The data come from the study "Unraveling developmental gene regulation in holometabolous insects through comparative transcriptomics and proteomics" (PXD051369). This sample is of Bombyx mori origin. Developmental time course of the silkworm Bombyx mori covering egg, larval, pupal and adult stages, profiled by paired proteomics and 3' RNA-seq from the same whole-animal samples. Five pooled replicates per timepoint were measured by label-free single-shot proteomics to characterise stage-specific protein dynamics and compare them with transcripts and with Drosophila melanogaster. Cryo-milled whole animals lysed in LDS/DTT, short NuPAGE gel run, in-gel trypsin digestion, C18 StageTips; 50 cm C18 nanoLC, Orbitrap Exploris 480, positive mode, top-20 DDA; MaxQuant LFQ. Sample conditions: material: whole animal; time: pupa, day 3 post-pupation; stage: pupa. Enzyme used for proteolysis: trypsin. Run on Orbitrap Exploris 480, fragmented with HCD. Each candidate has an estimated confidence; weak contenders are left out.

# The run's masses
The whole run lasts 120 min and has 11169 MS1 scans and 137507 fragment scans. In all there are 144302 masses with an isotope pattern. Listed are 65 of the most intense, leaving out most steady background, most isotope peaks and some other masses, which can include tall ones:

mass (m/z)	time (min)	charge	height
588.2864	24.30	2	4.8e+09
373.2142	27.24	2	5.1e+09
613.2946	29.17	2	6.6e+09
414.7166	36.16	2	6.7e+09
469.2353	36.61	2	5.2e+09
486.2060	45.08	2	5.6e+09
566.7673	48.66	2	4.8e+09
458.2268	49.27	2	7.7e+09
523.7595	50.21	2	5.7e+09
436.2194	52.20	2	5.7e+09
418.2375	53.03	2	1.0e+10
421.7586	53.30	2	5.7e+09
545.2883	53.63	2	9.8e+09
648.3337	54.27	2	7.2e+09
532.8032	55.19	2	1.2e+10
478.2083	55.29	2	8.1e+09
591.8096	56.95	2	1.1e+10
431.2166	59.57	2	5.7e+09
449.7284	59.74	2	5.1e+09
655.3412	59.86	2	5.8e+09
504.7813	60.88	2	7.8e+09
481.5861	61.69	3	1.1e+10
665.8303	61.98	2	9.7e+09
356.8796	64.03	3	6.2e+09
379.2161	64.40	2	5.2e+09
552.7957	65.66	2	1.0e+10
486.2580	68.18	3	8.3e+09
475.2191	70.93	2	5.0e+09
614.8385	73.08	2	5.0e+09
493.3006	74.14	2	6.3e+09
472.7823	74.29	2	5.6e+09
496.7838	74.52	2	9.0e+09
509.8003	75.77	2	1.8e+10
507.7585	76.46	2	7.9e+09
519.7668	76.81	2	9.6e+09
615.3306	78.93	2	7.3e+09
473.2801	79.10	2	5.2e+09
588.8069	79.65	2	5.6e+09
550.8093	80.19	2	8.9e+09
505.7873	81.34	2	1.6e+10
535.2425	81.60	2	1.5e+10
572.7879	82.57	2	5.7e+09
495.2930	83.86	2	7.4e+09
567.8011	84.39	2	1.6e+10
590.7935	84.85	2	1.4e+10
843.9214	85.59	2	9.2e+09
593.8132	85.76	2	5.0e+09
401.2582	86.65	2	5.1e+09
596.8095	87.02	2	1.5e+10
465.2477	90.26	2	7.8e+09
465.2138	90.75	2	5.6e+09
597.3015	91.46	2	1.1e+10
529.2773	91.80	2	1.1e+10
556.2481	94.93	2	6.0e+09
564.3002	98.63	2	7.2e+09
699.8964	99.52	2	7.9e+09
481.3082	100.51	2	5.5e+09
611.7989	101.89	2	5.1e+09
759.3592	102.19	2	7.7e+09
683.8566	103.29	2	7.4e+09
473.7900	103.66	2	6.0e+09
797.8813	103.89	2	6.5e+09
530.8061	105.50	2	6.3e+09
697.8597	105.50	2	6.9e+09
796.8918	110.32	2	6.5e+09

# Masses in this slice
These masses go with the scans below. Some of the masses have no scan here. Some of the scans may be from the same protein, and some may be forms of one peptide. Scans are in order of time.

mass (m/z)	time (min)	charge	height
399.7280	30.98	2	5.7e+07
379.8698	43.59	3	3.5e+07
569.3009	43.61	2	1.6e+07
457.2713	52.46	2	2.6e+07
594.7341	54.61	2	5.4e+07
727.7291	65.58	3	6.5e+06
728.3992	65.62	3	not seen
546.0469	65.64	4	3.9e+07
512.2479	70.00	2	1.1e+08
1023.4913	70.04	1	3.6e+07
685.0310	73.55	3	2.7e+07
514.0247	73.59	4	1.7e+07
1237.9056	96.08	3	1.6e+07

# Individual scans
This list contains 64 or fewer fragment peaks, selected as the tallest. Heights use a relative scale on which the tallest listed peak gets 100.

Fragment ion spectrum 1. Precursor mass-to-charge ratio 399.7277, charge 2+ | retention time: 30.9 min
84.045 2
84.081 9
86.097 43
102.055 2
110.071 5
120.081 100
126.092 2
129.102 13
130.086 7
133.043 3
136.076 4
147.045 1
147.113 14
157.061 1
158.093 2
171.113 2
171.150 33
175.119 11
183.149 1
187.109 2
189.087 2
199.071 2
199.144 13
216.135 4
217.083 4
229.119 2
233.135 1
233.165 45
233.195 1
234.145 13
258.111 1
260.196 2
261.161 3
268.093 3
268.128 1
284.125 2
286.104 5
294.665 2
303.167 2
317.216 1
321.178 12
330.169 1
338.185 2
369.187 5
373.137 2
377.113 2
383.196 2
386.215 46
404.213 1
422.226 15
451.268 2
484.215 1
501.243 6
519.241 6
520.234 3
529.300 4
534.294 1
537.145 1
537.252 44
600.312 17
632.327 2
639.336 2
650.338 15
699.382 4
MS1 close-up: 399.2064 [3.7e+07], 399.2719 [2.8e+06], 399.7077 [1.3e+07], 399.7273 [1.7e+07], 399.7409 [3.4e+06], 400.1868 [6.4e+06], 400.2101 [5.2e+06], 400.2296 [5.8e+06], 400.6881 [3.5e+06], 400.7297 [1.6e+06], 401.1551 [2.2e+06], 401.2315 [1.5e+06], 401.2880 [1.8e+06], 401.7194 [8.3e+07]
Peak labels: 175.119 [y1]; 386.215 [y3]; 501.243 [y4]; 600.312 [y5]; 699.382 [y6]; 199.144 [b2]; 158.093 [y1-NH3]; 369.187 [y3-NH3]; 484.215 [y4-NH3]; 171.150 [a2]
Likeliest peptide: VVVDPNR
Probability correct: 98%

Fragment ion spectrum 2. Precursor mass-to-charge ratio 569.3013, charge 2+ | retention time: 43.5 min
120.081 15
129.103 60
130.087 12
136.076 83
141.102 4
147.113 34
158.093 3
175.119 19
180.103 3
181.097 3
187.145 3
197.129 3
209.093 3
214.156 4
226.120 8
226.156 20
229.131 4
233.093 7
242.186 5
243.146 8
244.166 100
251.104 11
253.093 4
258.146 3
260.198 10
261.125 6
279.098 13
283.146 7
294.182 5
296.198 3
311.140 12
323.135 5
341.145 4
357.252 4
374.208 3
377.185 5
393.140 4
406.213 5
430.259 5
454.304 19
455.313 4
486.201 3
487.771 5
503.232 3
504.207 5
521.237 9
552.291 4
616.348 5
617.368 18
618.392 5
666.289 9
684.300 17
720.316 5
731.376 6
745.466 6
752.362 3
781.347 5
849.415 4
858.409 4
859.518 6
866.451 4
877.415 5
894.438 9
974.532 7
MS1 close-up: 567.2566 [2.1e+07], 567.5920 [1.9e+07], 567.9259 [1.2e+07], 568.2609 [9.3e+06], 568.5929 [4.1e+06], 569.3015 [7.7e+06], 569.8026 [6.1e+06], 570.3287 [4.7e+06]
Peak labels: 147.113 [y1]; 244.166 [y2]; 357.252 [y3]; 454.304 [y4]; 617.368 [y5]; 745.466 [y6]; 430.259 [y7(2+)]; 974.532 [y8]; 487.771 [y8(2+)]; 279.098 [b2]; 393.140 [b3]; 521.237 [b4]; 261.125 [b4(2+)]; 684.300 [b5]; 781.347 [b6]; 894.438 [b7]; 129.103 [y1-H2O]; 130.087 [y1-NH3]; 226.156 [y2-H2O]; 503.232 [b4-H2O]; 504.207 [b4-NH3]; 666.289 [b5-H2O]; 877.415 [b7-NH3]; 251.104 [a2]; 243.146 [int. NK]; 374.208 [int. YPL]; 406.213 [int. NKY]; 136.076 [imm. Y]
Likeliest peptide: YDNKYPLPK
Probability correct: 99%

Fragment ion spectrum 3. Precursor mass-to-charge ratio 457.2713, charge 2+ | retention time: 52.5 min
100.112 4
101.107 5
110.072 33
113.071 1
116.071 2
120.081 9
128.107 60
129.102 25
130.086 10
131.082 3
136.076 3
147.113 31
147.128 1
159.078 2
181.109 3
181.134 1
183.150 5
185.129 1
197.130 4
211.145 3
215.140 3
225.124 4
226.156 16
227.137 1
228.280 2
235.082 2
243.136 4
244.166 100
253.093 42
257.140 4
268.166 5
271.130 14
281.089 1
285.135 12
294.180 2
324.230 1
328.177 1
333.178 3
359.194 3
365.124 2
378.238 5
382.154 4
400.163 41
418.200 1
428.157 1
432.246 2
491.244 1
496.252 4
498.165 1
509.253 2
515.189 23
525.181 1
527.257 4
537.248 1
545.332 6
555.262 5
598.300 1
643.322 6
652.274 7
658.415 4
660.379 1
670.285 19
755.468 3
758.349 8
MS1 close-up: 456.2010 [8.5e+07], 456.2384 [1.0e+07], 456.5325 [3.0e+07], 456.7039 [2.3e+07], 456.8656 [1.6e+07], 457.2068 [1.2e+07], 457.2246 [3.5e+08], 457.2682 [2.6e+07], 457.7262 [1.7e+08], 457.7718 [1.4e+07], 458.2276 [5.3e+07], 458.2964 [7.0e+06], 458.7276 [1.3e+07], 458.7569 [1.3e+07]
Peak labels: 147.113 [y1]; 333.178 [y3]; 432.246 [y4]; 545.332 [y5]; 658.415 [y6]; 755.468 [y7]; 378.238 [y7(2+)]; 159.078 [b2]; 129.102 [y1-H2O]; 130.086 [y1-NH3]; 131.082 [a2]; 101.107 [imm. K]
Likeliest peptide: ASPLLVGEK
Probability correct: 90%

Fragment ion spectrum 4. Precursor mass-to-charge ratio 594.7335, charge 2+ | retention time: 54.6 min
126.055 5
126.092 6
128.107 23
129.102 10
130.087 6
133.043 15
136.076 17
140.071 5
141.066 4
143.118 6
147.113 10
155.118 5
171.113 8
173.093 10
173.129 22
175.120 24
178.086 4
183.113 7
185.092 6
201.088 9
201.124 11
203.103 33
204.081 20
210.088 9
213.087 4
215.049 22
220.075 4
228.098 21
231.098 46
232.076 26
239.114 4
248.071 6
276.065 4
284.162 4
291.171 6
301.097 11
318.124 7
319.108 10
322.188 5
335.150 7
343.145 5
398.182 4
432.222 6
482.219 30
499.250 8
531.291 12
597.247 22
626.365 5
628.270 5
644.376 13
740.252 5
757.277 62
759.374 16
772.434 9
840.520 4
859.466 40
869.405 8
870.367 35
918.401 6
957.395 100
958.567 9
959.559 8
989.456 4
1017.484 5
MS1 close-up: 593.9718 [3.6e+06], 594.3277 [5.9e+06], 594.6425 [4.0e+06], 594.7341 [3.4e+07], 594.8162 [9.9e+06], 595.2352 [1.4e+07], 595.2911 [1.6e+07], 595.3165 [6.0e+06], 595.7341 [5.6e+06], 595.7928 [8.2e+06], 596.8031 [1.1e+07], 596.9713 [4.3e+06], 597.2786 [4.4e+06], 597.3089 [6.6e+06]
Peak labels: 175.120 [y1]; 335.150 [y2]; 482.219 [y3]; 597.247 [y4]; 757.277 [y5]; 870.367 [y6]; 957.395 [y7]; 232.076 [b2]; 319.108 [b3]; 318.124 [y2-NH3]; 740.252 [y5-NH3]; 301.097 [b3-H2O]; 204.081 [a2]; 173.129 [int. SL-CO]; 183.113 [int. SL-H2O]; 201.124 [int. SL]; 220.075 [int. C[Carbamidomethyl]S-CO]; 248.071 [int. C[Carbamidomethyl]S]; 276.065 [int. C[Carbamidomethyl]D]; 133.043 [imm. C(cam)]
Likeliest peptide: AC[Carbamidomethyl]SLC[Carbamidomethyl]DFC[Carbamidomethyl]R
Probability correct: 99%
Further peaks fit a co-eluting peptide: TEVSQLVQER, charge 2, m/z 594.82; its peaks: 231.098 [b2]; 432.222 [y3]; 531.291 [y4]; 644.376 [y5]; 772.434 [y6]; 859.466 [y7]

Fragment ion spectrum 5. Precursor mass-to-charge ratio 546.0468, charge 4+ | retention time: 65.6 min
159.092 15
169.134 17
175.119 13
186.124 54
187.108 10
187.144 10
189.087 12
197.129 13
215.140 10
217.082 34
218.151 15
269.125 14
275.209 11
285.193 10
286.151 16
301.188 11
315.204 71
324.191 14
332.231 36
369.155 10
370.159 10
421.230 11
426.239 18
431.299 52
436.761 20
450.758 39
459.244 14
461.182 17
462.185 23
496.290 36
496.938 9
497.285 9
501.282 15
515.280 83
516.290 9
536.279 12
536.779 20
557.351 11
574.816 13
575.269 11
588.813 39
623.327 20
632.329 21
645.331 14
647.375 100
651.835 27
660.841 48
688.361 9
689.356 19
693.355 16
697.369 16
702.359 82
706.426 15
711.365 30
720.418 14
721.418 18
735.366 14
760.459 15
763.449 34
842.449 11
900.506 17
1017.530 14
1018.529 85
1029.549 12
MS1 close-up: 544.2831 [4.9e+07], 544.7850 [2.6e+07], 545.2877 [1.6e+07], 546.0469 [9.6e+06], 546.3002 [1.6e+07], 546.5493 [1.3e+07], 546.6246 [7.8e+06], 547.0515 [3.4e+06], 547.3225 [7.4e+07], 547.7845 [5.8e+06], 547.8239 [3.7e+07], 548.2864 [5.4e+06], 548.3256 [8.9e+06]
Peak labels: 275.209 [y2]; 332.231 [y3]; 431.299 [y4]; 647.375 [y6]; 324.191 [y6(2+)]; 760.459 [y7]; 286.151 [b2]; 496.290 [b4]; 706.426 [b6]; 763.449 [b7]; 900.506 [b8]; 450.758 [b8(2+)]; 1029.549 [b9]; 515.280 [b9(2+)]; 588.813 [b10(2+)]; 632.329 [b11(2+)]; 660.841 [b12(2+)]; 711.365 [b13(2+)]; 315.204 [y3-NH3]; 269.125 [b2-NH3]; 623.327 [b11-H2O(2+)]; 651.835 [b12-H2O(2+)]; 702.359 [b13-H2O(2+)]; 186.124 [int. GK]; 187.144 [int. TI-CO]; 189.087 [int. TD-CO]; 197.129 [int. TI-H2O]; 215.140 [int. TI]; 217.082 [int. TD]; 285.193 [int. VGK]
Likeliest peptide: ERPLPLGHEFSGTITDVGKK
Probability correct: 99%

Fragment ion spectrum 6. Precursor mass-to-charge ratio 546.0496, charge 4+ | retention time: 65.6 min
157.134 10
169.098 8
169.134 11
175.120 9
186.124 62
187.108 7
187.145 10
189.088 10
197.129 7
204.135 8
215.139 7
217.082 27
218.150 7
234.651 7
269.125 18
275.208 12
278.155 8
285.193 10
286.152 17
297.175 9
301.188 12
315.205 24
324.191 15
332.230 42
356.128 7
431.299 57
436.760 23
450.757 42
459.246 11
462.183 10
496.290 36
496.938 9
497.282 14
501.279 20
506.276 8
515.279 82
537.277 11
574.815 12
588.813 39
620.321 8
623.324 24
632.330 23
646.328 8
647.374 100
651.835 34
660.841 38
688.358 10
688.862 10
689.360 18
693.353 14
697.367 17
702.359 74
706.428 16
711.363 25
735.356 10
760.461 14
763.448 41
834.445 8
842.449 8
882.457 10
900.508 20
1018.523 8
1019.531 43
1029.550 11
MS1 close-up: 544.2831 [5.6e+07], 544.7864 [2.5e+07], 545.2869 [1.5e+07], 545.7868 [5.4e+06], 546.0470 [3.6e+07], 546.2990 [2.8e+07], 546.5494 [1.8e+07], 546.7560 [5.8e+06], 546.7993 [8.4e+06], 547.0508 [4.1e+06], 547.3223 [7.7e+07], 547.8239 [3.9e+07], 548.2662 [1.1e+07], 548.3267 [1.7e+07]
Same precursor as scan 5 and at about the same time. Recurring here: that scan's b12(2+), b13(2+), y2, y3, y4, y6, y6(2+) and y7.
Peak labels: 275.208 [y2]; 332.230 [y3]; 431.299 [y4]; 647.374 [y6]; 324.191 [y6(2+)]; 760.461 [y7]; 286.152 [b2]; 496.290 [b4]; 297.175 [b5(2+)]; 706.428 [b6]; 763.448 [b7]; 900.508 [b8]; 450.757 [b8(2+)]; 1029.550 [b9]; 515.279 [b9(2+)]; 588.813 [b10(2+)]; 632.330 [b11(2+)]; 660.841 [b12(2+)]; 711.363 [b13(2+)]; 315.205 [y3-NH3]; 834.445 [y16-H2O(2+)]; 269.125 [b2-NH3]; 506.276 [b9-H2O(2+)]; 623.324 [b11-H2O(2+)]; 651.835 [b12-H2O(2+)]; 702.359 [b13-H2O(2+)]; 186.124 [int. GK]; 187.145 [int. TI-CO]; 189.088 [int. TD-CO]; 197.129 [int. TI-H2O]; 215.139 [int. TI]; 217.082 [int. TD]; 285.193 [int. VGK]
Likeliest peptide: ERPLPLGHEFSGTITDVGKK
Probability correct: 99%

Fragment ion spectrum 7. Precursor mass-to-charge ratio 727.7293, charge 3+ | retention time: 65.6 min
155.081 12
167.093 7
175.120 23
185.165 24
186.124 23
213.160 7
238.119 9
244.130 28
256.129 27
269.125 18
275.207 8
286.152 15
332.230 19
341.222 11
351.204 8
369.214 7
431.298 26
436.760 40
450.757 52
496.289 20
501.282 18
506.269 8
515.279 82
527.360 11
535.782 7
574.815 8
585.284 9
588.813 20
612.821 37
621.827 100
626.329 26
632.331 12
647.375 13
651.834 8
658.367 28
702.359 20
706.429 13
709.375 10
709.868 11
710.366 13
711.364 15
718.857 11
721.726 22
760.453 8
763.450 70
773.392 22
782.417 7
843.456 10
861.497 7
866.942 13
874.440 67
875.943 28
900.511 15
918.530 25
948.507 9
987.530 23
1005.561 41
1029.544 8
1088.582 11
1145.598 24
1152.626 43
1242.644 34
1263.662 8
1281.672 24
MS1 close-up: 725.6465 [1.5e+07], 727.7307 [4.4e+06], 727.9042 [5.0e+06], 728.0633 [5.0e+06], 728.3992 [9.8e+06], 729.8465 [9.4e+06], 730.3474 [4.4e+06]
Same neutral mass as scan 6, in a different charge state and at about the same time. Shared peaks include that scan's b10(2+), b11(2+), b13(2+), y2, y3, y4, y6 and y7.
Peak labels: 275.207 [y2]; 332.230 [y3]; 431.298 [y4]; 647.375 [y6]; 760.453 [y7]; 861.497 [y8]; 918.530 [y9]; 1005.561 [y10]; 1152.626 [y11]; 1281.672 [y12]; 709.868 [y13(2+)]; 843.456 [y16(2+)]; 948.507 [y18(2+)]; 286.152 [b2]; 496.289 [b4]; 706.429 [b6]; 763.450 [b7]; 900.511 [b8]; 450.757 [b8(2+)]; 1029.544 [b9]; 515.279 [b9(2+)]; 588.813 [b10(2+)]; 1263.662 [b11]; 632.331 [b11(2+)]; 711.364 [b13(2+)]; 875.943 [b16(2+)]; 269.125 [b2-NH3]; 506.269 [b9-H2O(2+)]; 651.834 [b12-H2O(2+)]; 702.359 [b13-H2O(2+)]; 866.942 [b16-H2O(2+)]; 721.726 [p-H2O(3+)]; 186.124 [int. GK]; 710.366 [y13(2+) iso1]
Likeliest peptide: ERPLPLGHEFSGTITDVGKK
Probability correct: 98%

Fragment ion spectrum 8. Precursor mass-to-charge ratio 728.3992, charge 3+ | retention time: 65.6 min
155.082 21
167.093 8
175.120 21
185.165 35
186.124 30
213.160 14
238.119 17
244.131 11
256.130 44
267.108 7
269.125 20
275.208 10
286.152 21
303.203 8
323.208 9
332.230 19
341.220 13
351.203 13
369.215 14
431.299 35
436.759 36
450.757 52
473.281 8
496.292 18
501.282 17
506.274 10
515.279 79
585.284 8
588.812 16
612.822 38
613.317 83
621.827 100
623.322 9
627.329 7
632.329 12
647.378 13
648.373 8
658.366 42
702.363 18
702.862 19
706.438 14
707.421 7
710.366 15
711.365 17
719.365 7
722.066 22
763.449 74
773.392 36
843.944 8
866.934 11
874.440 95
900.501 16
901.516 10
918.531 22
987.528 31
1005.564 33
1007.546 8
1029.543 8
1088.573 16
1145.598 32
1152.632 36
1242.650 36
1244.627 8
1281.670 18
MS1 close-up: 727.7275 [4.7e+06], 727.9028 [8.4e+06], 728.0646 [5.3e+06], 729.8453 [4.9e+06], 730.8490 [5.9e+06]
Peak labels: 275.208 [y2]; 332.230 [y3]; 431.299 [y4]; 647.378 [y6]; 918.531 [y9]; 1005.564 [y10]; 1152.632 [y11]; 1281.670 [y12]; 286.152 [b2]; 496.292 [b4]; 763.449 [b7]; 900.501 [b8]; 450.757 [b8(2+)]; 1029.543 [b9]; 515.279 [b9(2+)]; 588.812 [b10(2+)]; 632.329 [b11(2+)]; 711.365 [b13(2+)]; 269.125 [b2-NH3]; 506.274 [b9-H2O(2+)]; 623.322 [b11-H2O(2+)]; 702.363 [b13-H2O(2+)]; 866.934 [b16-H2O(2+)]; 186.124 [int. GK]; 267.108 [int. HE]; 702.862 [b13-H2O(2+) iso1]
Likeliest peptide: ERPLPLGHEFSGTITDVGKK via the M+2 peak
Probability correct: 99%

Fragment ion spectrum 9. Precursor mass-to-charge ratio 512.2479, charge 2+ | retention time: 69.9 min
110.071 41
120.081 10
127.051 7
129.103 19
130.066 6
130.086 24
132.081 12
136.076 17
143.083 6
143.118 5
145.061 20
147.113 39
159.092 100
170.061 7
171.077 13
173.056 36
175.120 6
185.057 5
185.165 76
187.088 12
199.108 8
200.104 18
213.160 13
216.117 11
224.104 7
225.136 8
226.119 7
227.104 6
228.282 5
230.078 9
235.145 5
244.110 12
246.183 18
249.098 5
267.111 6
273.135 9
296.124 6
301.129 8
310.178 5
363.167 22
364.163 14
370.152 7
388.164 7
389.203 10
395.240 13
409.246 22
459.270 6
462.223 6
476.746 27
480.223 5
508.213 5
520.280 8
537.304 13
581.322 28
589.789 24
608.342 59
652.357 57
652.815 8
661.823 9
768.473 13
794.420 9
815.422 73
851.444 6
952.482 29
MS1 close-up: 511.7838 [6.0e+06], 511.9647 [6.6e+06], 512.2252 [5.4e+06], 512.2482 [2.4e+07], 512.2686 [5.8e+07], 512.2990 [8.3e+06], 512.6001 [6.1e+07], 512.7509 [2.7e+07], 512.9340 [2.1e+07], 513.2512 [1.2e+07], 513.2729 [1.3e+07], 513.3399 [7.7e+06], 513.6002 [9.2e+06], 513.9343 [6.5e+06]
Peak labels: 147.113 [y1]; 246.183 [y2]; 409.246 [y3]; 537.304 [y4]; 608.342 [y5]; 794.420 [y6]; 851.444 [y7]; 173.056 [b2]; 230.078 [b3]; 129.103 [y1-H2O]; 130.086 [y1-NH3]; 520.280 [y4-NH3]; 389.203 [y6-NH3(2+)]; 145.061 [a2]; 301.129 [int. GGW]; 363.167 [int. AQY]; 136.076 [imm. Y]; 159.092 [imm. W]
Likeliest peptide: DGGWAQYVK
Probability correct: 99%

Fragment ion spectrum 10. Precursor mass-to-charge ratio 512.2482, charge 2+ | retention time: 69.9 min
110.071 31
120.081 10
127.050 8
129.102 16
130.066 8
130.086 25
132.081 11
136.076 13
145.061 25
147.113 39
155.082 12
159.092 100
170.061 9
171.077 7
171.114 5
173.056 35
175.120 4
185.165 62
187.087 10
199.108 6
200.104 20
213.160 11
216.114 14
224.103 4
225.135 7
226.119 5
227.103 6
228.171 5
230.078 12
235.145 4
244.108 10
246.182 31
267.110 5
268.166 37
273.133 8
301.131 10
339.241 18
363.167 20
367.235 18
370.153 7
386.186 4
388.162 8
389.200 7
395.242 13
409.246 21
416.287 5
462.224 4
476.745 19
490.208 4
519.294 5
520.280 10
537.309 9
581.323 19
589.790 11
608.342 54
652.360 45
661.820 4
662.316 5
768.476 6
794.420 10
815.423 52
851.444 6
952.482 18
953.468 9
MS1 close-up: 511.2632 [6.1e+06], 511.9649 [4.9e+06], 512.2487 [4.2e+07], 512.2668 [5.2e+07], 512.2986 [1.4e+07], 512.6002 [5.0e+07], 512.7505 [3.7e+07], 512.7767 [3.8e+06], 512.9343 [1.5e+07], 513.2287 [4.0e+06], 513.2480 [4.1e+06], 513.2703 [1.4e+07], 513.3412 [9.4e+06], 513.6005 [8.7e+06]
Same precursor as scan 9 and at about the same time. Shared peaks include that scan's b3, y1, y2, y3, y4, y5, y6 and y7.
Peak labels: 147.113 [y1]; 246.182 [y2]; 409.246 [y3]; 537.309 [y4]; 608.342 [y5]; 794.420 [y6]; 851.444 [y7]; 173.056 [b2]; 230.078 [b3]; 129.102 [y1-H2O]; 130.086 [y1-NH3]; 228.171 [y2-H2O]; 519.294 [y4-H2O]; 520.280 [y4-NH3]; 389.200 [y6-NH3(2+)]; 145.061 [a2]; 301.131 [int. GGW]; 363.167 [int. AQY]; 386.186 [int. WAQ]; 136.076 [imm. Y]; 159.092 [imm. W]
Likeliest peptide: DGGWAQYVK
Probability correct: 99%

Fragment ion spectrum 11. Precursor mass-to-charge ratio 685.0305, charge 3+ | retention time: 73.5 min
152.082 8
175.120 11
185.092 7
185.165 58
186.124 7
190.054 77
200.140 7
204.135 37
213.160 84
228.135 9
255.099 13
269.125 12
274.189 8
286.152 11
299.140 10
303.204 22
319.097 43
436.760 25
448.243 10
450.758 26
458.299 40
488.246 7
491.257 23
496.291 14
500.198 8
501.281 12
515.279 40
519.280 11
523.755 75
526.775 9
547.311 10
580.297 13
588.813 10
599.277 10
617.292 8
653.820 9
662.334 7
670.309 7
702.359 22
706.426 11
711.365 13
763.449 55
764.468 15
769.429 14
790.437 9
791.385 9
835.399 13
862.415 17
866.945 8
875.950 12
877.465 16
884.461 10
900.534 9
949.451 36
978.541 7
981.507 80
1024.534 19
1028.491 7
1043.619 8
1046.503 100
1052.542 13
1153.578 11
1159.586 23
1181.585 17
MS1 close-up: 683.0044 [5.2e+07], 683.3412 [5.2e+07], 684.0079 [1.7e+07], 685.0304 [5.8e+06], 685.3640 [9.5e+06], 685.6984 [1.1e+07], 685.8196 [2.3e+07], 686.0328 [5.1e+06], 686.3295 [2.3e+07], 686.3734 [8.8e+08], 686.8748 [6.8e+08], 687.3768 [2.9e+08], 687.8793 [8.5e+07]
Relative to scan 5, the neutral mass is about 128.09 Da lighter. Recurring here: that scan's b2, b4, b6, b7, b8(2+), b9(2+), b10(2+) and b13(2+). Shifted by that mass: scan 5's y4 to 303.204 (y3 here), y6 to 519.280 (y5 here).
Peak labels: 204.135 [y2]; 303.204 [y3]; 519.280 [y5]; 790.437 [y8]; 877.465 [y9]; 1024.534 [y10]; 1153.578 [y11]; 286.152 [b2]; 496.291 [b4]; 706.426 [b6]; 763.449 [b7]; 450.758 [b8(2+)]; 515.279 [b9(2+)]; 588.813 [b10(2+)]; 711.365 [b13(2+)]; 875.950 [b16(2+)]; 186.124 [y2-H2O]; 269.125 [b2-NH3]; 1159.586 [b10-NH3]; 580.297 [b10-NH3(2+)]; 702.359 [b13-H2O(2+)]; 866.945 [b16-H2O(2+)]
Likeliest peptide: ERPLPLGHEFSGTITDVGK
Probability correct: 99%

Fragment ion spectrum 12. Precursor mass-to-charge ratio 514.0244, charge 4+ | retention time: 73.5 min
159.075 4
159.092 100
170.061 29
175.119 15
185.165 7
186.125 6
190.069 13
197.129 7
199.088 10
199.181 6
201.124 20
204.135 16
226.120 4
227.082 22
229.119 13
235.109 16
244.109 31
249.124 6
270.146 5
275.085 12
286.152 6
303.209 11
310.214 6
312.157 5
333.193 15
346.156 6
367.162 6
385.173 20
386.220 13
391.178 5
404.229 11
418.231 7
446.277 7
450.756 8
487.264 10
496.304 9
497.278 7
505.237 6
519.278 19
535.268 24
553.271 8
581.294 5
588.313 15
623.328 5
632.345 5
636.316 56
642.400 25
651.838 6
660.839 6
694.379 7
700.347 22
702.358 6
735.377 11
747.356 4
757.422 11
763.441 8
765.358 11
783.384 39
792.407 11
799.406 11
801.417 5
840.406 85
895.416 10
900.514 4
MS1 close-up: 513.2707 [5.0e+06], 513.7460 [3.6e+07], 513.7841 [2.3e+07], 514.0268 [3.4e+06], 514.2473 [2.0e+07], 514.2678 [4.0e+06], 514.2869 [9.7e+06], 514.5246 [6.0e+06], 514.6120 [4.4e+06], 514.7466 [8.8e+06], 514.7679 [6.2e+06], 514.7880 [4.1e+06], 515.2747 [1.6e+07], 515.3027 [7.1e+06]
The same neutral mass as scan 11, in a different charge state and at about the same time. Shared peaks include scan 11's b2, b7, b8(2+), y2 and y5.
Peak labels: 204.135 [y2]; 418.231 [y4]; 519.278 [y5]; 286.152 [b2]; 763.441 [b7]; 900.514 [b8]; 450.756 [b8(2+)]; 660.839 [b12(2+)]; 186.125 [y2-H2O]; 623.328 [b11-H2O(2+)]; 651.838 [b12-H2O(2+)]; 702.358 [b13-H2O(2+)]
Likeliest peptide: ERPLPLGHEFSGTITDVGK
Probability correct: 90%
Further peaks fit a co-eluting peptide: WGFTMTQR, charge 2, m/z 513.75; its peaks: 175.119 [y1]; 244.109 [b2]; 391.178 [b3]; 404.229 [y3]; 535.268 [y4]; 636.316 [y5]; 783.384 [y6]; 840.406 [y7]

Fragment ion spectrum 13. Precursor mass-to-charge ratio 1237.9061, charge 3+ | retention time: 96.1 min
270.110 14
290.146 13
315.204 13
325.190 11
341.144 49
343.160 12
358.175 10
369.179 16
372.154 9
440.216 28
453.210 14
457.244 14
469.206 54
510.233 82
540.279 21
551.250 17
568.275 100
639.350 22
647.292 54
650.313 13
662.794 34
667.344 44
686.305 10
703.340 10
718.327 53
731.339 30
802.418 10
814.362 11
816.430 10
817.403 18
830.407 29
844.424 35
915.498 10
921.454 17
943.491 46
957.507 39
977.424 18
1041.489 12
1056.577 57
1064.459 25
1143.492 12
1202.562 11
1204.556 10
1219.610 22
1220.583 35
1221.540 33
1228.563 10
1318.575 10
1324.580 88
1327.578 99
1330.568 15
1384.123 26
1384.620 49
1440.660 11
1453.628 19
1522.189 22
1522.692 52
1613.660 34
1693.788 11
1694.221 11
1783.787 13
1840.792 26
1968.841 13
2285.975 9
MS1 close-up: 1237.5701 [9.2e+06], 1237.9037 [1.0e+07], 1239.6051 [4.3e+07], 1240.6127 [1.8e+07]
Peak labels: 290.146 [y2]; 453.210 [y3]; 510.233 [y4]; 647.292 [y5]; 718.327 [y6]; 817.403 [y7]; 977.424 [y8]; 1064.459 [y9]; 1324.580 [y11]; 662.794 [y11(2+)]; 1453.628 [y12]; 1613.660 [y13]; 1783.787 [y15]; 1840.792 [y16]; 1968.841 [y17]; 2285.975 [y20]; 1143.492 [y20(2+)]; 1221.540 [y22(2+)]; 1327.578 [y24(2+)]; 1384.123 [y25(2+)]; 1440.660 [y26(2+)]; 1522.189 [y27(2+)]; 325.190 [b3]; 440.216 [b4]; 568.275 [b5]; 667.344 [b6]; 830.407 [b7]; 943.491 [b8]; 1056.577 [b9]; 1318.575 [y24-H2O(2+)]; 551.250 [b5-NH3]; 650.313 [b6-NH3]; 540.279 [a5]; 639.350 [a6]; 802.418 [a7]; 915.498 [a8]; 270.110 [int. PDG]; 343.160 [int. DQV]; 369.179 [int. PDGV]; 372.154 [int. QDQ]; 469.206 [int. PQDQ]; 731.339 [int. PQDQVY]; 1384.620 [y25(2+) iso1]; 1522.692 [y27(2+) iso1]
Likeliest peptide: VPQDQVYLLPDGVSTEQGGLC[Carbamidomethyl]EPYSC[Carbamidomethyl]VAHGYDR via the M+2 peak
Probability correct: 99%

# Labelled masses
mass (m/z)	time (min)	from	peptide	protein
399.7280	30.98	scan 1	VVVDPNR	Zinc-containing alcohol dehydrogenase (Q1HPY0)
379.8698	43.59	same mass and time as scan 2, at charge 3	YDNKYPLPK	Zinc-containing alcohol dehydrogenase (Q1HPY0)
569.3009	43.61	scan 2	YDNKYPLPK	Zinc-containing alcohol dehydrogenase (Q1HPY0)
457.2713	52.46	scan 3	ASPLLVGEK	Zinc-containing alcohol dehydrogenase (Q1HPY0)
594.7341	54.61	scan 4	AC[Carbamidomethyl]SLC[Carbamidomethyl]DFC[Carbamidomethyl]R	Zinc-containing alcohol dehydrogenase (Q1HPY0)
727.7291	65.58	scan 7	ERPLPLGHEFSGTITDVGKK	Zinc-containing alcohol dehydrogenase (Q1HPY0)
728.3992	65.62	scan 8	ERPLPLGHEFSGTITDVGKK via the M+2 peak	Zinc-containing alcohol dehydrogenase (Q1HPY0)
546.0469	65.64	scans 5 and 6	ERPLPLGHEFSGTITDVGKK	Zinc-containing alcohol dehydrogenase (Q1HPY0)
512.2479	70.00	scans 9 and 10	DGGWAQYVK	Zinc-containing alcohol dehydrogenase (Q1HPY0)
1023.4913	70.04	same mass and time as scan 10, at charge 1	DGGWAQYVK	Zinc-containing alcohol dehydrogenase (Q1HPY0)
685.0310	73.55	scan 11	ERPLPLGHEFSGTITDVGK	Zinc-containing alcohol dehydrogenase (Q1HPY0)
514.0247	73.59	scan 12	ERPLPLGHEFSGTITDVGK	Zinc-containing alcohol dehydrogenase (Q1HPY0)
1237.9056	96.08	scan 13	VPQDQVYLLPDGVSTEQGGLC[Carbamidomethyl]EPYSC[Carbamidomethyl]VAHGYDR via the M+2 peak	Zinc-containing alcohol dehydrogenase (Q1HPY0)

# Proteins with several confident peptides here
- Scans 1, 2, 3, 4, 5, 6, 7, 8, 9, 10, 11, 12 and 13: 8 peptides of Zinc-containing alcohol dehydrogenase (732960, Q1HPY0). These scans cover residues 15-23, 56-75, 84-99 and 120-170 of its 342 residues.